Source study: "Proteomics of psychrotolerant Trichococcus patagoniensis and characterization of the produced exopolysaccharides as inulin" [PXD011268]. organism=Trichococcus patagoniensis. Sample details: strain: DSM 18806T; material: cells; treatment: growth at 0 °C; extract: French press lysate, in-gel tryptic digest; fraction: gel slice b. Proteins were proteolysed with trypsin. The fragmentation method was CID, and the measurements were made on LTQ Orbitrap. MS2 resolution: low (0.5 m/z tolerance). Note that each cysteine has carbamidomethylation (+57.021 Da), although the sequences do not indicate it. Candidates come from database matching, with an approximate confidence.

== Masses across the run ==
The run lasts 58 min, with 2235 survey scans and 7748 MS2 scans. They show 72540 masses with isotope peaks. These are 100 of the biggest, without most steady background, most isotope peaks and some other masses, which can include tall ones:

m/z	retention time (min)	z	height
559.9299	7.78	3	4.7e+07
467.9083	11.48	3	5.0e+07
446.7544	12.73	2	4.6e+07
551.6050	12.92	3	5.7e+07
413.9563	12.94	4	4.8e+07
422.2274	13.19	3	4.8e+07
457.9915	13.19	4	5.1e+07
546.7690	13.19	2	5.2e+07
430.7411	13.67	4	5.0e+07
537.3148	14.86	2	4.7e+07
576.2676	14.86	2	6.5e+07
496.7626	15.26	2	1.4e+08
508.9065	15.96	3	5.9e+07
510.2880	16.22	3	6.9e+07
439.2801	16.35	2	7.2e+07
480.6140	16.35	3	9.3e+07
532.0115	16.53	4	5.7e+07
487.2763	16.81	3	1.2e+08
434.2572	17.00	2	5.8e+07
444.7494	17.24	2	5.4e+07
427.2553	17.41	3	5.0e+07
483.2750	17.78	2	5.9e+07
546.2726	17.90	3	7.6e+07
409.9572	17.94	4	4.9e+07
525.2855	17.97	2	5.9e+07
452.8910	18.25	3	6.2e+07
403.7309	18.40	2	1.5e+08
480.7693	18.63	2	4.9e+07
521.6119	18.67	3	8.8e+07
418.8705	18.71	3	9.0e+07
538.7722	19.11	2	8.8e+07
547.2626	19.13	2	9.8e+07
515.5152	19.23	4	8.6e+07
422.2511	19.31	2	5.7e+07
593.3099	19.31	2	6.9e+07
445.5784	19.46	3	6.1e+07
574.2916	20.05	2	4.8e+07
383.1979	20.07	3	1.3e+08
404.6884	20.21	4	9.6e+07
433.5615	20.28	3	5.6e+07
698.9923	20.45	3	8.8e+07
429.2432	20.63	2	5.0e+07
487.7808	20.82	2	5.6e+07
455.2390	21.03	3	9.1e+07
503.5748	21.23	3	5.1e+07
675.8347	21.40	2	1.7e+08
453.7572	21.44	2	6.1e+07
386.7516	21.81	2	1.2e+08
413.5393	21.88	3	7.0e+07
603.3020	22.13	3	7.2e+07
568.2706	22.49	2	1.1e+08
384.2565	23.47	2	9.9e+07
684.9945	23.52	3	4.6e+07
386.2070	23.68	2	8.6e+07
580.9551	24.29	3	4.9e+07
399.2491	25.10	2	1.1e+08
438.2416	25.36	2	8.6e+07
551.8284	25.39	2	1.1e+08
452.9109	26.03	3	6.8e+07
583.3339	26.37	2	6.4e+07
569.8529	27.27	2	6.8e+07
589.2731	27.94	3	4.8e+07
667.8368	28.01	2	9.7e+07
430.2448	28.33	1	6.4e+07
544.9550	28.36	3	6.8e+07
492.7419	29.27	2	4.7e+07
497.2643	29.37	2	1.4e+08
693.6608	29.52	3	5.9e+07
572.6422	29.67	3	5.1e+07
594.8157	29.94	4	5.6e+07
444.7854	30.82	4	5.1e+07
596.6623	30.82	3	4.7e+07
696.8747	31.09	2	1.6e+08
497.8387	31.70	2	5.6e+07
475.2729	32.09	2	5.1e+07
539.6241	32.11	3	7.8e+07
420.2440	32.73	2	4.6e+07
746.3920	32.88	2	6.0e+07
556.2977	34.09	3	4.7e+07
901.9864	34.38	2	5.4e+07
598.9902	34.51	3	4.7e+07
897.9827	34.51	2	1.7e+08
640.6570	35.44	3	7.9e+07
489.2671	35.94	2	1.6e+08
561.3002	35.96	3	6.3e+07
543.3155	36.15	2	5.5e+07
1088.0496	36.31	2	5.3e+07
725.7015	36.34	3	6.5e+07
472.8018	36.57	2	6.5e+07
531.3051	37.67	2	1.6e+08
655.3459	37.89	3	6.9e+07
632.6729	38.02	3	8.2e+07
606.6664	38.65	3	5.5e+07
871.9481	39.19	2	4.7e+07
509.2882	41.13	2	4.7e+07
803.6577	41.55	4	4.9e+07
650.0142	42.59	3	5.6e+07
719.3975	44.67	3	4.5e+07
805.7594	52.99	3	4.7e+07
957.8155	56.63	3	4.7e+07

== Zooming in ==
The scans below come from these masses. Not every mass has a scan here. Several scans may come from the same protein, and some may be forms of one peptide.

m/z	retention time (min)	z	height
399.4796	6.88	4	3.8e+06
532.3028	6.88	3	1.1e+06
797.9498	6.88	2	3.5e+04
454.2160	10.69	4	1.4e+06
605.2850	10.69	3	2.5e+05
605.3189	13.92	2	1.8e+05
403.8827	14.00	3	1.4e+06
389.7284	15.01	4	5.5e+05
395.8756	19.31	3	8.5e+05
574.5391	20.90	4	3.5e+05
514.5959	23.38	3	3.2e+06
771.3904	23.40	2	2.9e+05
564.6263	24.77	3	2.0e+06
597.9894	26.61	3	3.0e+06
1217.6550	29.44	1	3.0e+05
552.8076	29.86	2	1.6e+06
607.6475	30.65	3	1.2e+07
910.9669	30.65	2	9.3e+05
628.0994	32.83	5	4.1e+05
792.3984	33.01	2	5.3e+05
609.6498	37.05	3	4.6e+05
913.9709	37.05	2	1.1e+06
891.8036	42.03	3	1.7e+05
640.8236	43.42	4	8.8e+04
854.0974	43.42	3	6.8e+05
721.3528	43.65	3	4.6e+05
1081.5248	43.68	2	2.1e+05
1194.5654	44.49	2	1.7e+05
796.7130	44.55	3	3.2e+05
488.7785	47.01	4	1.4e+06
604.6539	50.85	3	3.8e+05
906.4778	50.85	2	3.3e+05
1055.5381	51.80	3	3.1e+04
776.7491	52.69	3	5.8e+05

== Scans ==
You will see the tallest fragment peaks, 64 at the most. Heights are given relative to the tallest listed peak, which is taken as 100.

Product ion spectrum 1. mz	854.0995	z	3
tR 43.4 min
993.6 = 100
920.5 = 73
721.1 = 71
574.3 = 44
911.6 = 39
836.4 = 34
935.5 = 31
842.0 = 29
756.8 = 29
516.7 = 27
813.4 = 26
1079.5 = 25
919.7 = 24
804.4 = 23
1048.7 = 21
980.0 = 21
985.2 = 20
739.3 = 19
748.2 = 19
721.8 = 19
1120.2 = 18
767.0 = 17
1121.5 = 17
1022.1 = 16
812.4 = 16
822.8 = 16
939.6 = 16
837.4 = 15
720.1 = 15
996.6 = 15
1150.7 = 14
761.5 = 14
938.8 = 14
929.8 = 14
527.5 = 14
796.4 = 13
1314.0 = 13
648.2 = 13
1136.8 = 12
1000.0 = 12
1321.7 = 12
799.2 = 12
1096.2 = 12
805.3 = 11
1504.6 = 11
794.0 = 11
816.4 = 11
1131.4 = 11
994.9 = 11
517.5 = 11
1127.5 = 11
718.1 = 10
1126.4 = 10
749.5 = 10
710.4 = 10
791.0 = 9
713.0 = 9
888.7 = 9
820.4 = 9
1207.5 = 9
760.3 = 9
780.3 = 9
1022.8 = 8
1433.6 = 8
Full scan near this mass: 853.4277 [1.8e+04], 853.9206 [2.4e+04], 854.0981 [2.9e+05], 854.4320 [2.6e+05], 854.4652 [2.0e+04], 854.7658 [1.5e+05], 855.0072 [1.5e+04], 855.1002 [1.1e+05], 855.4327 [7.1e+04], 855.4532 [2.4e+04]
Fragment ions: y5 (574.3), y6 or b13++ (721.1), b15++ (813.4), y7 (820.4), b17-H2O++ (911.6), b17++ (920.5), y8 (935.5), b19++ (1022.8), y9 (1048.7), b10 (1127.5), y13 (1433.6), y14 (1504.6)
Hits: {"ELRNELTEAADAQAIDVFGDNLR": "very high"}

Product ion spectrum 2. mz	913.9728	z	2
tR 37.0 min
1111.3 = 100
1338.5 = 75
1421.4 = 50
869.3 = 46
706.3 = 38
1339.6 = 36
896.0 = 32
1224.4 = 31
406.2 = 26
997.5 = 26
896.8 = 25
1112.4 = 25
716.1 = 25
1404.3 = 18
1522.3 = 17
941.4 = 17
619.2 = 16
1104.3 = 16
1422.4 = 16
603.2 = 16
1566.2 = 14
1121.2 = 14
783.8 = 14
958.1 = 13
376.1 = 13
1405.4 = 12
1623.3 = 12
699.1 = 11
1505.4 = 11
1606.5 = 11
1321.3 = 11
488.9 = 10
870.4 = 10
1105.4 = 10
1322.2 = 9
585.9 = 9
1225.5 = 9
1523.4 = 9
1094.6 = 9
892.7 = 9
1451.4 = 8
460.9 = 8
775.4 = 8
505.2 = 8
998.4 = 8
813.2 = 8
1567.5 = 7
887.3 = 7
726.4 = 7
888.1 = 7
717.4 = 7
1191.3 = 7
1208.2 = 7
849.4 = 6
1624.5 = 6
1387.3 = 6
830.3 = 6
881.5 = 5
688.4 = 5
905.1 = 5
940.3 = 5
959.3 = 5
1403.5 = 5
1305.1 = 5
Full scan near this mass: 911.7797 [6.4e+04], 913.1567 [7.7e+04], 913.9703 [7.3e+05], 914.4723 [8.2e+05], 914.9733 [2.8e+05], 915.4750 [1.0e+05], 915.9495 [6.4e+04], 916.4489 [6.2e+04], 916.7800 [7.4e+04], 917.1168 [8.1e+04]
Fragment ions: b3 (376.1), y4 (406.2), b4 (488.9), y5 (505.2), b5 (603.2), y6 (619.2), b6-NH3 (699.1), y7 (706.3), b6 (716.1), y13-H2O++ (717.4), y13++ (726.4), y14++ (783.8), b7-NH3 (813.2), b7 (830.3), y8 (869.3), y8 M+1 (870.4), b8-H2O (940.3), b8-NH3 (941.4), b8 (958.1), y9 (997.5), y9 M+1 (998.4), b9-NH3 (1104.3), b9-NH3 M+1 (1105.4), y10 (1111.3), y10 M+1 (1112.4), b9 (1121.2), b10-NH3 (1191.3), b10 (1208.2), y11 (1224.4), y11 M+1 (1225.5), y12 (1338.5), y12 M+1 (1339.6), b12-H2O (1403.5), b12 (1421.4), b12 M+1 (1422.4), y13 (1451.4), b14-NH3 (1606.5)
Hits: {"FIDINLNQYSNVTTGK": "very high"}

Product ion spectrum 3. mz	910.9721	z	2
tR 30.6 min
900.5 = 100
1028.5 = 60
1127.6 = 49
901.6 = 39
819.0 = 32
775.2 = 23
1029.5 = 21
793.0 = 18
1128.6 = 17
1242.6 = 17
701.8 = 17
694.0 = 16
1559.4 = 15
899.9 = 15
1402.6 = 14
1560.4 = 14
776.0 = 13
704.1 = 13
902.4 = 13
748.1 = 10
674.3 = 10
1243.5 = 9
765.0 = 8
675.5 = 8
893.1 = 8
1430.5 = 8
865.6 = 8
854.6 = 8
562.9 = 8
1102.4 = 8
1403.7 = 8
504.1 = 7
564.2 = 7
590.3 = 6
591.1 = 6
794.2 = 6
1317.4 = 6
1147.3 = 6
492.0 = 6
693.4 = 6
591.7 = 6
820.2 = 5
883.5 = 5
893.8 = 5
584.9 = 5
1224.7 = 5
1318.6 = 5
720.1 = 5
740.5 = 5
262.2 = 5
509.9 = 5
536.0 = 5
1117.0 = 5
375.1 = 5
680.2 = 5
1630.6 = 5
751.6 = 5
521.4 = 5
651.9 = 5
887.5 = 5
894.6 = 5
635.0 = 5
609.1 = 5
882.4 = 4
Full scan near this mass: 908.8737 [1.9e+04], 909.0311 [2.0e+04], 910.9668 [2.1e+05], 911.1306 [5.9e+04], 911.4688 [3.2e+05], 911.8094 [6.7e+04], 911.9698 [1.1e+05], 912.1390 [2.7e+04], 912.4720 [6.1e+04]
Fragment ions: y2 (262.2), y4 (504.1), y10++ (564.2), y6 (674.3), y12++ (701.8), b7-H2O or y13++ (775.2), y14++ (819.0), y15++ (854.6), y8-H2O (882.4), y8-NH3 (883.5), y8 (900.5), y8 M+1 (901.6), y9 (1028.5), y9 M+1 (1029.5), y10 (1127.6), y10 M+1 (1128.6), y11-H2O (1224.7), y11 (1242.6), y11 M+1 (1243.5), y12 (1402.6), y12 M+1 (1403.7)
Hits: {"LASFCDVKPEAVIESR": "very high"}

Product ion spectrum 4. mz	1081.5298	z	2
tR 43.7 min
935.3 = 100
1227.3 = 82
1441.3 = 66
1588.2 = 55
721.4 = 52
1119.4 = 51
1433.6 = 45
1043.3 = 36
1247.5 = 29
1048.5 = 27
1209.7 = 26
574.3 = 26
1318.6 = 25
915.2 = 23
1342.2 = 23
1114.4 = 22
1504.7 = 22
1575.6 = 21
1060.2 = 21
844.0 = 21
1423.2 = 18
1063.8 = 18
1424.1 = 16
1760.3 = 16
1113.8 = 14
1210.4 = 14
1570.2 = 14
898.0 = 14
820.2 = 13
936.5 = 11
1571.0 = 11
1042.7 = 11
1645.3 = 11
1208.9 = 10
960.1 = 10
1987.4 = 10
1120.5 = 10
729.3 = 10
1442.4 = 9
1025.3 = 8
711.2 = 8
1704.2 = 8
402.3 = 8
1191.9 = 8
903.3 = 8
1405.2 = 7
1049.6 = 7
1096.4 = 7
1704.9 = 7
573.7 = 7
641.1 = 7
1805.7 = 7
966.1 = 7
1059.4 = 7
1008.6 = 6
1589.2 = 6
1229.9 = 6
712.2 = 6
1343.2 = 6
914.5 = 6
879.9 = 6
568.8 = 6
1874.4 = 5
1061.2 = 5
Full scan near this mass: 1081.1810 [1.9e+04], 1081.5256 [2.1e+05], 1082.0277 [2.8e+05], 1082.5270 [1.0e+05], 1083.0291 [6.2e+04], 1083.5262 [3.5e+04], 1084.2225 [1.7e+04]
Relative to scan 1, this peptide measures about 398.23 Da lighter. The peaks in common include scan 1's y5, y7, y8, y9, y13 and y14. Shifted by that mass: scan 1's b10 to 729.3 (b7 here).
Fragment ions: y3 (402.3), y5 (574.3), b6-NH3 (641.1), b7-H2O (711.2), y6 (721.4), b7 (729.3), y7 (820.2), y16-H2O++ or b8 (844.0), y17++ (903.3), b9 (915.2), y8 (935.3), y18++ (960.1), b10-H2O (1025.3), b10 (1043.3), y9 (1048.5), y9 M+1 (1049.6), b11-H2O (1096.4), b11 (1114.4), y10 (1119.4), y10 M+1 (1120.5), b12-NH3 (1210.4), b12 (1227.3), y11 (1247.5), y12 (1318.6), y13 (1433.6), b14 (1441.3), b14 M+1 (1442.4), y14 (1504.7), y15 (1575.6), y17 (1805.7)
Hits: {"NELTEAADAQAIDVFGDNLR": "very high"}

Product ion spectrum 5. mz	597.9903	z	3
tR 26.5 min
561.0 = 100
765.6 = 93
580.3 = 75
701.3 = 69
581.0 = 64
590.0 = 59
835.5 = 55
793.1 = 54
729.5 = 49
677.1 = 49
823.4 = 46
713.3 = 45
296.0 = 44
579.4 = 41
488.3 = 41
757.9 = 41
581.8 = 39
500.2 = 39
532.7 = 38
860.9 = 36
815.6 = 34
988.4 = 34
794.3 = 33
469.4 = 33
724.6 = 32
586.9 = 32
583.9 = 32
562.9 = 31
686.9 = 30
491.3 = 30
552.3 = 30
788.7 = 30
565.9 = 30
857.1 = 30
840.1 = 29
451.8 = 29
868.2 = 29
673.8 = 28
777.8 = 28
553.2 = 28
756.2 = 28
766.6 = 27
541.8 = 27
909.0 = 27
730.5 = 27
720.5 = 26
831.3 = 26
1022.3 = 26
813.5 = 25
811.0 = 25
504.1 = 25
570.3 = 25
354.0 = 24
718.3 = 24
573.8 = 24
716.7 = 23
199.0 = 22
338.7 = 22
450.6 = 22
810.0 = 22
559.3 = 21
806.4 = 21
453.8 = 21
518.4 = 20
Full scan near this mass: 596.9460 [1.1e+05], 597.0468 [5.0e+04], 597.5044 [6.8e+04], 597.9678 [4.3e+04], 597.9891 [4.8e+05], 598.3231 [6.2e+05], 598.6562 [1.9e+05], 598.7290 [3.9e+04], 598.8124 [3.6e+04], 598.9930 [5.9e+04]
Fragment ions: no ion series assigned
Hits: unknown

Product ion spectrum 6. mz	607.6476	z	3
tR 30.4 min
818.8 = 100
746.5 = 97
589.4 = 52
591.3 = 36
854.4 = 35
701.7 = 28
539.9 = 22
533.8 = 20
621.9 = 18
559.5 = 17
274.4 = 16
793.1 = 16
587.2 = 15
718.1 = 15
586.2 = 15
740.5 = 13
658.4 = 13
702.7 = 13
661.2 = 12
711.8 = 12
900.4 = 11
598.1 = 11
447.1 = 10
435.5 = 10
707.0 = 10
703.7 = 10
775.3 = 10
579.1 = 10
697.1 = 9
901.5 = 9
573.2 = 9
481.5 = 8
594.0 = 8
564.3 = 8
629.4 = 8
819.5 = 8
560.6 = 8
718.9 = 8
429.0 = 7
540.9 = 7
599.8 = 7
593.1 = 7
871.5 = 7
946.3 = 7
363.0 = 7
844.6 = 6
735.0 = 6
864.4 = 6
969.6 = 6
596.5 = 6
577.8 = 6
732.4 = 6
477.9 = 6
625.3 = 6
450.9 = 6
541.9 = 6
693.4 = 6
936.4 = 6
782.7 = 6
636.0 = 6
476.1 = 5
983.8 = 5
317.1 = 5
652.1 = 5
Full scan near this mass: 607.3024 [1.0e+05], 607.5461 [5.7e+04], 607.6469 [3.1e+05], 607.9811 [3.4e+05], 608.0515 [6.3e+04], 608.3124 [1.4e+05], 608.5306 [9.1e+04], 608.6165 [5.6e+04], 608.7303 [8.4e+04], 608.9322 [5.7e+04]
Same neutral mass as scan 3, in a different charge state and at about the same time. Recurring here: that scan's y8, y12++, y14++ and y15++.
Fragment ions: y8++ (450.9), b5 (579.1), y11++ (621.9), y12++ (701.7), b13-H2O++ (707.0), b7-H2O or y13++ (775.3), y14++ (818.8), y15++ (854.4), y8 (900.4)
Hits: {"LASFCDVKPEAVIESR": "very high"}

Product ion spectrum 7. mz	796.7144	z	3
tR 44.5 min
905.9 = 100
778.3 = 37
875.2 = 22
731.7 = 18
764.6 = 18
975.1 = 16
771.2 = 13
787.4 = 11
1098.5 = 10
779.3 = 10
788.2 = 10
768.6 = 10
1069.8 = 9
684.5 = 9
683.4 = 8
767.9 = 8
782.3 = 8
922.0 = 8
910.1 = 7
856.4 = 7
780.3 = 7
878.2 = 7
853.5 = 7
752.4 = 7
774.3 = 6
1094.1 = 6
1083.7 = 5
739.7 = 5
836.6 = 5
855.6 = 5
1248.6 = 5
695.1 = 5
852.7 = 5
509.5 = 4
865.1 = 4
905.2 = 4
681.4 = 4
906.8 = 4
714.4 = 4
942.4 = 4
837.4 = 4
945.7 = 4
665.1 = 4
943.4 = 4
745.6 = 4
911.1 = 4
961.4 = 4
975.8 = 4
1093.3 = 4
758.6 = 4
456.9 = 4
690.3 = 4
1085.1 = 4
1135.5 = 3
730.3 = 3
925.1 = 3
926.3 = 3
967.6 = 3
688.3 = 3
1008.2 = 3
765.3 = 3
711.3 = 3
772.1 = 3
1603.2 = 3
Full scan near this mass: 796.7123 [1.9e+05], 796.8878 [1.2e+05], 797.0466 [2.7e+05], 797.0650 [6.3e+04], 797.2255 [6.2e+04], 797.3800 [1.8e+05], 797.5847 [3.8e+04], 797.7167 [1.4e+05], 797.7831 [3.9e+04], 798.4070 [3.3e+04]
Fragment ions: b6 (683.4), y15++ (853.5), y16++ (910.1), y17++ (967.6), b20-H2O++ (1098.5)
Hits: {"NNIIDLMPDQENIDEMGGTLR": "high"}

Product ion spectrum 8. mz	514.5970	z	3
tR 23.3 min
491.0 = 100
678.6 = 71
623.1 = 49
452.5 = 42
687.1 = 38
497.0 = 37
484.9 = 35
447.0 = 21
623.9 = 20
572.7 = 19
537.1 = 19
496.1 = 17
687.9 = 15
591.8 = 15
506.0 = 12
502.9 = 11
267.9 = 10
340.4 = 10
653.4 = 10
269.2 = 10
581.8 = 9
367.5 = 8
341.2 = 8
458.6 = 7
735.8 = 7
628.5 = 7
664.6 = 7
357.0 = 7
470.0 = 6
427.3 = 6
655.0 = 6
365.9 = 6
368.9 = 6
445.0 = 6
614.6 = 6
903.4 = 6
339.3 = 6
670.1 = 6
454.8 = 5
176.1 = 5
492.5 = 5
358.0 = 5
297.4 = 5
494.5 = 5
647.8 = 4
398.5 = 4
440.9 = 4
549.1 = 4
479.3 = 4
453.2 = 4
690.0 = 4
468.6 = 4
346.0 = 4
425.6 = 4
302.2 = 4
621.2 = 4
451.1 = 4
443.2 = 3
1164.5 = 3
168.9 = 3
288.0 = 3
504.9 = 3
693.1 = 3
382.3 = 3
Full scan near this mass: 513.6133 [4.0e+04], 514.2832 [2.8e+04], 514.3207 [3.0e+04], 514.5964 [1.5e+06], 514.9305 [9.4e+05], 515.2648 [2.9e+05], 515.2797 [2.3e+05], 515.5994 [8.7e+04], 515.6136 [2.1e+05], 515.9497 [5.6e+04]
Fragment ions: a3 (269.2), y7++ (452.5), y13+++ (491.0), y9++ or b11-H2O++ (537.1), y10++ (572.7), y11++ (623.1), y5 (653.4), y12++ (687.1), y7 (903.4)
Hits: {"APQTAGIIHSDFER": "very high"}

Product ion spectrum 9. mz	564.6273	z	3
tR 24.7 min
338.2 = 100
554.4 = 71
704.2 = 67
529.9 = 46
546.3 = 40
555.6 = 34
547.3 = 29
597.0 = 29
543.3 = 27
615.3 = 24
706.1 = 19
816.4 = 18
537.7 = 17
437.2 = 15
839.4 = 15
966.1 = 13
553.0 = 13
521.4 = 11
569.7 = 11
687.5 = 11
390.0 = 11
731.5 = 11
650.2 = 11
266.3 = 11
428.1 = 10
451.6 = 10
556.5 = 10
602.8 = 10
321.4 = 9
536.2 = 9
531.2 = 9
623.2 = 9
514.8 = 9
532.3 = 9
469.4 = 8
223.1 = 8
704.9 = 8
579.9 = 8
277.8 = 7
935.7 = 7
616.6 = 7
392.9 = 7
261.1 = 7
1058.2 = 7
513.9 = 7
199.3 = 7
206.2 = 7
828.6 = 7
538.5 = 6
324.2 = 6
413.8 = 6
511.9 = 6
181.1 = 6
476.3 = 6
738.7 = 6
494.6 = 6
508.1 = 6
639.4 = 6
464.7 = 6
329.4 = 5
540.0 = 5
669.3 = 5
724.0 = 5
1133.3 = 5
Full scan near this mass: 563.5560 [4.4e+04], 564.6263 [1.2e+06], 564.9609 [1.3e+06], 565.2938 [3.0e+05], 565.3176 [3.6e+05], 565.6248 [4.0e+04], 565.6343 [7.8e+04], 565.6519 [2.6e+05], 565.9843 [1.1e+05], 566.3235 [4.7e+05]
Fragment ions: no ion series assigned
Hits: unidentified

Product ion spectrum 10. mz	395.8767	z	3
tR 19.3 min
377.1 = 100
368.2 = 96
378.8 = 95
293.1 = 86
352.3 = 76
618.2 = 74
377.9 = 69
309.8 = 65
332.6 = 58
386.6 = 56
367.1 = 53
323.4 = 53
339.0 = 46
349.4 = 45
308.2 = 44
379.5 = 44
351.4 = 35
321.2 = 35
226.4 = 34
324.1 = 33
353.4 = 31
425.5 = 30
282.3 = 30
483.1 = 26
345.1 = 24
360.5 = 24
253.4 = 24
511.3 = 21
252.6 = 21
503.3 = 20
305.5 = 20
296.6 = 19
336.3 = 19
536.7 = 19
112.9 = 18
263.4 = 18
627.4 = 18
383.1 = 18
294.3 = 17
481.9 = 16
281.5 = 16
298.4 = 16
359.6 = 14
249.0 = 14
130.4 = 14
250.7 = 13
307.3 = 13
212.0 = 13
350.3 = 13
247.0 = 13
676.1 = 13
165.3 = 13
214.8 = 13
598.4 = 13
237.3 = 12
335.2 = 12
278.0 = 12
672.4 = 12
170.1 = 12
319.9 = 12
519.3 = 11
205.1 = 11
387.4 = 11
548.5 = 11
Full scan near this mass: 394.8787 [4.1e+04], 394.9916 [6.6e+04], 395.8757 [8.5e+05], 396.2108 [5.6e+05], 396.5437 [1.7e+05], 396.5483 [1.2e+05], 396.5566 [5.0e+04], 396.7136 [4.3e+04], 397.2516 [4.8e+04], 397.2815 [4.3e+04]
Fragment ions: no ion series assigned
Hits: unidentified

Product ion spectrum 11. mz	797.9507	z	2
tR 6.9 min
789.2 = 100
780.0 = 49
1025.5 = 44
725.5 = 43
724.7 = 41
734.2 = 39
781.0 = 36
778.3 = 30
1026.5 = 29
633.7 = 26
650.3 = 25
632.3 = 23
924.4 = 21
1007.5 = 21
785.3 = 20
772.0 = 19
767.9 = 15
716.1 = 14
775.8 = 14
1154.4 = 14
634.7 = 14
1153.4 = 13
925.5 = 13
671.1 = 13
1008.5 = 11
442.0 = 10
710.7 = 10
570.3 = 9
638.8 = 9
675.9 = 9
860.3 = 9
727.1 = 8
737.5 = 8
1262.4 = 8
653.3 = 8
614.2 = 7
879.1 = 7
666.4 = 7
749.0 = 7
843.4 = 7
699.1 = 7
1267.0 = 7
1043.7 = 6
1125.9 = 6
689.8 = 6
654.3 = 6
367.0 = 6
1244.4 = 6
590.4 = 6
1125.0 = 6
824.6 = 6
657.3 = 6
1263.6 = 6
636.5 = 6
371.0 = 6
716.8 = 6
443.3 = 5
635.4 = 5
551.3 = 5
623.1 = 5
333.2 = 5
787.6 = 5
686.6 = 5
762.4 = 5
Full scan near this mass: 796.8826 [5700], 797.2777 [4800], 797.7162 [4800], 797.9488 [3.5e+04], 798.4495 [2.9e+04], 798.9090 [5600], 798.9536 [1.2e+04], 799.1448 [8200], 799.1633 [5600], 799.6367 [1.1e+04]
Fragment ions: y3 (333.2), b5 (442.0), b6 (570.3), y11++ (633.7), b7-H2O (653.3), b7 (671.1), y6 (699.1), b14++ (724.7), y13++ (727.1), y14++ (762.4), p-H2O++ (789.2), y8 (924.4), y8 M+1 (925.5), y9 (1025.5), y9 M+1 (1026.5), y10 (1153.4), b12-H2O (1244.4), b12 (1262.4)
Hits: {"AAGELKTKPTQHSVK": "very high"}

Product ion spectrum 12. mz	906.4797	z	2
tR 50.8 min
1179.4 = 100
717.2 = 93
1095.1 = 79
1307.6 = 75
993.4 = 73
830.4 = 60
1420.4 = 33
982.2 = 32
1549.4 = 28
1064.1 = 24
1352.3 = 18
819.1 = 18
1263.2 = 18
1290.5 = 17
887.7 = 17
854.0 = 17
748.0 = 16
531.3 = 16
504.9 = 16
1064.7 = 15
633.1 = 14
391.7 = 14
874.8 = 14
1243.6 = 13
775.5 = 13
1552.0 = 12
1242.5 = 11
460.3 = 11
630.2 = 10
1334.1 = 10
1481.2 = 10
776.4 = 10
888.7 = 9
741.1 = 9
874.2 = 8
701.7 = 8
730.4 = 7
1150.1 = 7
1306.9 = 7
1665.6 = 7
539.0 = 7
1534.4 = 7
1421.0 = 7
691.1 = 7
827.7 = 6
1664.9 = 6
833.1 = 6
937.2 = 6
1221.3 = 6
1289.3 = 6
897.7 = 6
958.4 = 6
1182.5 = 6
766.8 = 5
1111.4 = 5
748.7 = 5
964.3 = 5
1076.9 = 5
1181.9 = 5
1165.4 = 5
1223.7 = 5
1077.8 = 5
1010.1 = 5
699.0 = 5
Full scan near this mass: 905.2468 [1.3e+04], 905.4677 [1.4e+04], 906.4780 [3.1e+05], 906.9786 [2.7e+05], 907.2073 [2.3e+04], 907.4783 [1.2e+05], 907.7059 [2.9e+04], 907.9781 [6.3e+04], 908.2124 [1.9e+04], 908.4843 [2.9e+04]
Fragment ions: b3 (391.7), y4 (460.3), b4 (504.9), y5 (531.3), y6 (630.2), b5 (633.1), y7-H2O (699.0), y13-H2O++ (701.7), y7 (717.2), b6 (748.0), y14++ (775.5), b7 (819.1), y8 (830.4), b8-H2O (964.3), b8 (982.2), y9 (993.4), y10 (1064.1), b9 (1095.1), b10-NH3 (1165.4), y11 (1179.4), b10 (1182.5), b11-H2O (1263.2), y12-H2O (1289.3), y12-NH3 (1290.5), y12 (1307.6), b12 (1352.3), y13 (1420.4), b14-H2O (1534.4), y14 (1549.4), b15 (1665.6)
Hits: {"YVELQDAYLSVAEALK": "very high"}

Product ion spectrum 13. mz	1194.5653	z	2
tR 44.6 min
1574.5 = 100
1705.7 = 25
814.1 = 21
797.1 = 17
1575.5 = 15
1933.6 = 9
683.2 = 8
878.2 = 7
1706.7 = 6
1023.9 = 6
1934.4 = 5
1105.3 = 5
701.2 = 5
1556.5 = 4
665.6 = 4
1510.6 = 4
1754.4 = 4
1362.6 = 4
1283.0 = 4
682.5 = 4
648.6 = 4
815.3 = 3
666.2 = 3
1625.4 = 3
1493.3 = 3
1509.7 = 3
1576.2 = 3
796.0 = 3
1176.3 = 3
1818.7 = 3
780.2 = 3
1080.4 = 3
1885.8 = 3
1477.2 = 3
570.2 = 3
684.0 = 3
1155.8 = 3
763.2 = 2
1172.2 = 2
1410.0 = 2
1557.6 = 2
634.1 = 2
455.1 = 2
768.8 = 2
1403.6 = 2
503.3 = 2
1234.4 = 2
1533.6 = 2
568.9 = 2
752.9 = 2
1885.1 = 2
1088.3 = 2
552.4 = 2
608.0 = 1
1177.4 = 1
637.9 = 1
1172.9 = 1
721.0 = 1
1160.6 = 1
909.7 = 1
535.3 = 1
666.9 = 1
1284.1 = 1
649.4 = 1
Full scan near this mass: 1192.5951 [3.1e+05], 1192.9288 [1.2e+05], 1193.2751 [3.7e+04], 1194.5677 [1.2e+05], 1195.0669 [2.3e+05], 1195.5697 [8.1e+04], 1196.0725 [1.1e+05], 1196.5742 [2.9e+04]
Fragment ions: b5 (570.2), b6-NH3 (666.2), b6 (683.2), b6 M+1 (684.0), y7 (763.2), b7-NH3 (797.1), b7 (814.1), b7 M+1 (815.3), y8 (878.2), y18++ (1023.9), y19++ (1080.4), y10 (1105.3), y12 (1362.6), b13 (1510.6), y14-H2O (1556.5), y14 (1574.5), y14 M+1 (1575.5), b14 (1625.4), y15 (1705.7), y15 M+1 (1706.7), y16 (1818.7), b16 (1885.8), y17 (1933.6), y17 M+1 (1934.4)
Hits: {"NNIIDLMPDQENIDEMGGTLR": "very high"}

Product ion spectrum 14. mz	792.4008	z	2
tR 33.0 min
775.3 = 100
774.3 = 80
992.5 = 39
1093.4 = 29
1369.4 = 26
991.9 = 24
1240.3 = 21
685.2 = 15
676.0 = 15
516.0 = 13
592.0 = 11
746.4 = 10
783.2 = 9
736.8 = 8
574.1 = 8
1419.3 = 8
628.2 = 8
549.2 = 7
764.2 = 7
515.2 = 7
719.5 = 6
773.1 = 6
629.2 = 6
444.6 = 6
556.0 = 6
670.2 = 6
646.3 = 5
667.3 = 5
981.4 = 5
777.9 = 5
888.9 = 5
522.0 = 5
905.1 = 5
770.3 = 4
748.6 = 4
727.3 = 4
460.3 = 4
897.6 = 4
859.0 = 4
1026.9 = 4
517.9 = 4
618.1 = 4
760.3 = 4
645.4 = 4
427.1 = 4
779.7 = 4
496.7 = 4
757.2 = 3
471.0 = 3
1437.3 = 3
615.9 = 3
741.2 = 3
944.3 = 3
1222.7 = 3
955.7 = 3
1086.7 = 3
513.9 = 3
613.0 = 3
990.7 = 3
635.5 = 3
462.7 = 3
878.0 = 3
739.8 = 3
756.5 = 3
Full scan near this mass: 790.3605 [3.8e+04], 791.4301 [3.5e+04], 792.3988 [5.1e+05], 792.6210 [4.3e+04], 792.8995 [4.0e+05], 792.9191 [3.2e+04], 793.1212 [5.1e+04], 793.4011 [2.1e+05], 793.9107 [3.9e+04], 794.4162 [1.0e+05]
Fragment ions: b5-H2O (574.1), b5 (592.0), y11-H2O++ (676.0), y11++ (685.2), p-H2O++ (783.2), y8 (992.5), y9 (1093.4), y10 (1240.3), y11 (1369.4), b12-H2O (1419.3), b12 (1437.3)
Hits: {"TIEFTPEEEVYVK": "high"}

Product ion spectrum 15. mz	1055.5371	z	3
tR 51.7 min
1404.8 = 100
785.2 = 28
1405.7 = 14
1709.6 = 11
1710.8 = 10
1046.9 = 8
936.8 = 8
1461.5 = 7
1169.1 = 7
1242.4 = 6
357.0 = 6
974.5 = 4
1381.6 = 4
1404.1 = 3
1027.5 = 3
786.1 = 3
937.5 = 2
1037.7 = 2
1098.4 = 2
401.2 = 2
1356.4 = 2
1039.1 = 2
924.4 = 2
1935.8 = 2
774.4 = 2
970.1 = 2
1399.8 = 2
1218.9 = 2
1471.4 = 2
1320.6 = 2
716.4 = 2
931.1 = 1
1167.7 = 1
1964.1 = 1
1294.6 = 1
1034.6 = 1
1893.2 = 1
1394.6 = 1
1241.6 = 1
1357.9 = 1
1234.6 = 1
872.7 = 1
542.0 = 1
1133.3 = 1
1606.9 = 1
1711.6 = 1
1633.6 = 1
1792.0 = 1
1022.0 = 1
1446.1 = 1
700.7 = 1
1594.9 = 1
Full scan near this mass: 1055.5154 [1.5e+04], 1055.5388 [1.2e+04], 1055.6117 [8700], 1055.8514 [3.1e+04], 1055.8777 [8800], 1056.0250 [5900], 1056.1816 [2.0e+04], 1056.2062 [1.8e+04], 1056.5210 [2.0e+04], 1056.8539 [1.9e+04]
Fragment ions: no ion series assigned
Hits: unknown

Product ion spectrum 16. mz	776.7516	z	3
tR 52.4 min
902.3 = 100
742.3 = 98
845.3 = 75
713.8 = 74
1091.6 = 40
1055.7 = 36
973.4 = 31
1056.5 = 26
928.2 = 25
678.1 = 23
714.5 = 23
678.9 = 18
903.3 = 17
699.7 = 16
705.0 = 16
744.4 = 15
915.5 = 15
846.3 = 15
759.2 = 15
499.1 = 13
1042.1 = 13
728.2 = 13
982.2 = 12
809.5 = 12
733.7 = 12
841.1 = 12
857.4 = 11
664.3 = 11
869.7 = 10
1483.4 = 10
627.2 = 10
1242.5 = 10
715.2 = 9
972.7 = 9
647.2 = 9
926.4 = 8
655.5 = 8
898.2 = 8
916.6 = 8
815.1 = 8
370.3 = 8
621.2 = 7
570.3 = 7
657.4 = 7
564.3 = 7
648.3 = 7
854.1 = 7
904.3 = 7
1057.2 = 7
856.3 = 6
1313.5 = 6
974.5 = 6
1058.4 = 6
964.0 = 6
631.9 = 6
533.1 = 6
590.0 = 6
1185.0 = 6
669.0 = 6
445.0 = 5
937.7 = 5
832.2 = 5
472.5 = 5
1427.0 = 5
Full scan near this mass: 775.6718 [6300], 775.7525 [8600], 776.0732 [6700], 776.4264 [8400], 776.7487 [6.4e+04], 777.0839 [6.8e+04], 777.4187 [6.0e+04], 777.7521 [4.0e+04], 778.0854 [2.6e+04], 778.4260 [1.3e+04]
Fragment ions: b5 (499.1), y5 (533.1), y6 (590.0), y7 (647.2), b12++ (678.1), b13-H2O++ (705.0), b13++ (713.8), b14++ (742.3), y9 (845.3), y9 M+1 (846.3), b17++ (869.7), b18++ (898.2), y10 (902.3), y10 M+1 (903.3), y18++ (915.5), b9-NH3 (926.4), y11 (973.4), y11 M+1 (974.5), b21++ (1055.7), b22++ (1091.6), b11 (1242.5)
Hits: {"EKGLAPFAEWLLAGPTGGSVEAK": "very high"}

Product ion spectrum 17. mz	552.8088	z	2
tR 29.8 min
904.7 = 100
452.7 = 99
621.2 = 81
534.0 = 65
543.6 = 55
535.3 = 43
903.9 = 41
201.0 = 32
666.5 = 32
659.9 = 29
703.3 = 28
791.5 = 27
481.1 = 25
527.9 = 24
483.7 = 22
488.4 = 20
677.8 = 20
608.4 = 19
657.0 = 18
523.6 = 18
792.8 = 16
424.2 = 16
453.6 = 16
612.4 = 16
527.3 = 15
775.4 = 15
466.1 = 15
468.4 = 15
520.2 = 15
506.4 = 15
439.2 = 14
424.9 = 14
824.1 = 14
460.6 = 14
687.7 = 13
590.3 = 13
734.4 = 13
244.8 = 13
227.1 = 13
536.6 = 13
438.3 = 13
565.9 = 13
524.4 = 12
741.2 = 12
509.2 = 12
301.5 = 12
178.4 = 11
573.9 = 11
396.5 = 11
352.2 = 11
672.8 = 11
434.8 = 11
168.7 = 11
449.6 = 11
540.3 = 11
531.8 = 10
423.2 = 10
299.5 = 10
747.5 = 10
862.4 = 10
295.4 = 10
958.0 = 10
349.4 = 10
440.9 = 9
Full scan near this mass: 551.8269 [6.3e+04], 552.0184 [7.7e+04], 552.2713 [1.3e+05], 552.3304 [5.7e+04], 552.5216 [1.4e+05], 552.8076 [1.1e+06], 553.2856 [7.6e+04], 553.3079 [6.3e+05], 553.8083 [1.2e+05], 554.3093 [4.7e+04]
Fragment ions: b2 (201.0), y7++ (396.5), y8++ (452.7), y4 (506.4), p-H2O++ (543.6), y5 (621.2), y6 (734.4), y7 (791.5), y8 (904.7)
Hits: {"TVLGLDPAYR": "very high"}

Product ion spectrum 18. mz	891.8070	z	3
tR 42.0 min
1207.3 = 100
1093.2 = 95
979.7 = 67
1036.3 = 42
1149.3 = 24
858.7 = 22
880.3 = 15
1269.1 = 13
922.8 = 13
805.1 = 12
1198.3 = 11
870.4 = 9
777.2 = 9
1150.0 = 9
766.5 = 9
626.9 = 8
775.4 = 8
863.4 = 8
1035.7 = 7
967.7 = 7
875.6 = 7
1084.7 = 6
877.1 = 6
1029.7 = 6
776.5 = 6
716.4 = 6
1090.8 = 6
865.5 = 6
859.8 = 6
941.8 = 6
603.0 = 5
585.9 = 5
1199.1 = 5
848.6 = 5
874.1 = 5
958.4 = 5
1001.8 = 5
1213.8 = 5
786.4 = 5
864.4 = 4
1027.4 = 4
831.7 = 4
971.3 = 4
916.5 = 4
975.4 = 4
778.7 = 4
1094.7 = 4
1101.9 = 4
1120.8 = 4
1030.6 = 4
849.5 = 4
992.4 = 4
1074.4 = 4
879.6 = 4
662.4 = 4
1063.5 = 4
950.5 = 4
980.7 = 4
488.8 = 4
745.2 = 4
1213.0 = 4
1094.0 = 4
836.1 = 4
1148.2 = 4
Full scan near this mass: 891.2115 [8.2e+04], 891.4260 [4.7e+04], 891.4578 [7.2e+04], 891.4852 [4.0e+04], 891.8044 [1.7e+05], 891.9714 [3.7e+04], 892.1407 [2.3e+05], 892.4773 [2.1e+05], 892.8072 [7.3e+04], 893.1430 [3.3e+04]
Compared with scan 2, the neutral mass is about 846.47 Da heavier. The peaks in common include that scan's b6 and b8. Shifted by that mass, divided by the ion's charge: that scan's y13++ to 1149.3 (y20++ here), y14++ to 1207.3 (y21++ here).
Fragment ions: y11++ (626.9), b6 (716.4), y6 (766.5), y14++ (777.2), y21+++ (805.1), y15++ (858.7), y7 (865.5), y16++ (922.8), b8 (958.4), y17++ (979.7), y18++ or b18++ (1036.3), y19++ (1093.2), y20++ (1149.3), y21-H2O++ (1198.3), y21++ (1207.3)
Hits: {"FIDINLNQYSNVTTGKVYSEVIR": "very high"}

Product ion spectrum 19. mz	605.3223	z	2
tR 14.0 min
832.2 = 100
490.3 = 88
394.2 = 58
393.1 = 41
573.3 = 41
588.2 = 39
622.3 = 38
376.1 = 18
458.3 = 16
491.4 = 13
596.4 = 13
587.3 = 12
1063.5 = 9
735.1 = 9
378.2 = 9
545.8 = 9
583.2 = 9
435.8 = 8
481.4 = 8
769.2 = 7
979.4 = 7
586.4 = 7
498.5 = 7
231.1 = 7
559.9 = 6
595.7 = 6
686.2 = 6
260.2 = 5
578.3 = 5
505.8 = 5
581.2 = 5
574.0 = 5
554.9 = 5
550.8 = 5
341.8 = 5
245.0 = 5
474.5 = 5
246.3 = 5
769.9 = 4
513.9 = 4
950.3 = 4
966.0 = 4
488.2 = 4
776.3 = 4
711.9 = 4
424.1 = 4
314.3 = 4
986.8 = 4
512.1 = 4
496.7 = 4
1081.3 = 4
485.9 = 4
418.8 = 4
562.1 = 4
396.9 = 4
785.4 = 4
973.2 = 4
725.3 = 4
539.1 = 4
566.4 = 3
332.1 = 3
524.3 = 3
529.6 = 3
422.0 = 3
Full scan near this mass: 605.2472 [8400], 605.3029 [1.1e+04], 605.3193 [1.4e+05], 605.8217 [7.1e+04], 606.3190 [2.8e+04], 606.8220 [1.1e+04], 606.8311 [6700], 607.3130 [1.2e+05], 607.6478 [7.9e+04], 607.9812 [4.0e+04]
Fragment ions: b2 (231.1), y2 (260.2), b3 (378.2), y8++ (490.3), y9-H2O++ (545.8), b5 (588.2), p-H2O++ (596.4), y5 (622.3), y6 (735.1), a7 (785.4), y7 (832.2), b8 (950.3), y8 (979.4), b9 (1063.5)
Hits: {"TEM[+15.9949]PLPQHIK": "very high"}

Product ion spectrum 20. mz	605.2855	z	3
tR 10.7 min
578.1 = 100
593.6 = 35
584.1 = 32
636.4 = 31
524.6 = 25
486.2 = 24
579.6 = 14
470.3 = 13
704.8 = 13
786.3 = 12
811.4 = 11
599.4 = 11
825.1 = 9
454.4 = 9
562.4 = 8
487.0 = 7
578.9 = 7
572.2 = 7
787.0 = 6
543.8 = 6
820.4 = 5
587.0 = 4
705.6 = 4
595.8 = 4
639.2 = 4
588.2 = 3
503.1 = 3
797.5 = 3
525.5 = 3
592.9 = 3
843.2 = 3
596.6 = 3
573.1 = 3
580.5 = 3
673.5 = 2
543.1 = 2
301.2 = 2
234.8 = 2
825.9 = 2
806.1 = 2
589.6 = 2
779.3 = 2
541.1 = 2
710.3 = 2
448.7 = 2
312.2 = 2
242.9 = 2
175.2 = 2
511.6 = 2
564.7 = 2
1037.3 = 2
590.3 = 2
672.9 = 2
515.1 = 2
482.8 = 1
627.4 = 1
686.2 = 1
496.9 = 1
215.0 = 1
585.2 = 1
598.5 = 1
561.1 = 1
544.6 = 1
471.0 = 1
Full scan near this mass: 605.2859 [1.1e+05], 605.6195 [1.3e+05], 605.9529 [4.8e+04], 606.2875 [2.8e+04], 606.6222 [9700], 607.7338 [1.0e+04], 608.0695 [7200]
Fragment ions: y3++ (234.8), y11+++ (470.3), y7++ (486.2), y12+++ (524.6), b4 (543.1), y8++ (543.8), y13+++ (562.4), y9++ (579.6), p-H2O+++ (599.4), y10++ (636.4), b5-H2O (639.2), y11++ (704.8), y12++ (786.3), b13-H2O++ (811.4), b13++ (820.4)
Hits: {"ELYHNADM[+15.9949]VQERHR": "very high"}

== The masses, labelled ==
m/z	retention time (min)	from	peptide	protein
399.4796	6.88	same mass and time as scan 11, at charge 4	AAGELKTKPTQHSVK	pyrG
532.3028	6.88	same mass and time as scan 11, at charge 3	AAGELKTKPTQHSVK	pyrG
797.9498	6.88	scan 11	AAGELKTKPTQHSVK	pyrG
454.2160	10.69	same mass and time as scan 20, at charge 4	ELYHNADM[+15.9949]VQERHR	pyrG
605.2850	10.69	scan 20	ELYHNADM[+15.9949]VQERHR	pyrG
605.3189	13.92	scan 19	TEM[+15.9949]PLPQHIK	pyrG
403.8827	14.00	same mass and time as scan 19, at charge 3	TEM[+15.9949]PLPQHIK	pyrG
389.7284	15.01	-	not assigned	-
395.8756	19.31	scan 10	not assigned	-
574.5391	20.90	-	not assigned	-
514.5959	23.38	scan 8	APQTAGIIHSDFER	ychF
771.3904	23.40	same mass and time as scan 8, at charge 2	APQTAGIIHSDFER	ychF
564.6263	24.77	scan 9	not assigned	-
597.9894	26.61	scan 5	not assigned	-
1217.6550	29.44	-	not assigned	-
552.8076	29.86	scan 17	TVLGLDPAYR	S1 motif domain-containing protein (A0A2T5IMY0)
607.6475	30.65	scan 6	LASFCDVKPEAVIESR	pyrG
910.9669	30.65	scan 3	LASFCDVKPEAVIESR	pyrG
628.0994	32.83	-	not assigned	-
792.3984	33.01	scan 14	TIEFTPEEEVYVK	ychF
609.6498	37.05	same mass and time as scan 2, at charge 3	FIDINLNQYSNVTTGK	pyrG
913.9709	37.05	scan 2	FIDINLNQYSNVTTGK	pyrG
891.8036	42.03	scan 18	FIDINLNQYSNVTTGKVYSEVIR	pyrG
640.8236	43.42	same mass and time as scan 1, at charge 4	ELRNELTEAADAQAIDVFGDNLR	S1 motif domain-containing protein (A0A2T5IMY0)
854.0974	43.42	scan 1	ELRNELTEAADAQAIDVFGDNLR	S1 motif domain-containing protein (A0A2T5IMY0)
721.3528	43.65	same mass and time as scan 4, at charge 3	NELTEAADAQAIDVFGDNLR	S1 motif domain-containing protein (A0A2T5IMY0)
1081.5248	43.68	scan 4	NELTEAADAQAIDVFGDNLR	S1 motif domain-containing protein (A0A2T5IMY0)
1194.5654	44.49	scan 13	NNIIDLMPDQENIDEMGGTLR	pyrG
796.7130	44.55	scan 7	NNIIDLMPDQENIDEMGGTLR	pyrG
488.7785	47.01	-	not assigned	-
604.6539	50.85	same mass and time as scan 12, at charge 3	YVELQDAYLSVAEALK	pyrG
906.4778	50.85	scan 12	YVELQDAYLSVAEALK	pyrG
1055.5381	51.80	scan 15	not assigned	-
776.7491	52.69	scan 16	EKGLAPFAEWLLAGPTGGSVEAK	S1 motif domain-containing protein (A0A2T5IMY0)

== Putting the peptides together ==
- Scans 1, 4, 16 and 17: 4 peptides of S1 motif domain-containing protein (C8U37_10567, A0A2T5IMY0). These scans cover residues 124-146, 290-312 and 324-333 of its 725 residues.
- Scans 2, 3, 6, 7, 11, 12, 13, 18, 19 and 20: 8 peptides of CTP synthase (pyrG, A0A2T5IF39). These scans cover residues 78-100, 183-197, 213-222, 225-240, 300-315, 413-433 and 449-462 of its 535 residues.
- Scans 8 and 14: 2 peptides of Ribosome-binding ATPase YchF (ychF, A0A2T5IIE0). These scans cover residues 180-192 and 304-317 of its 366 residues.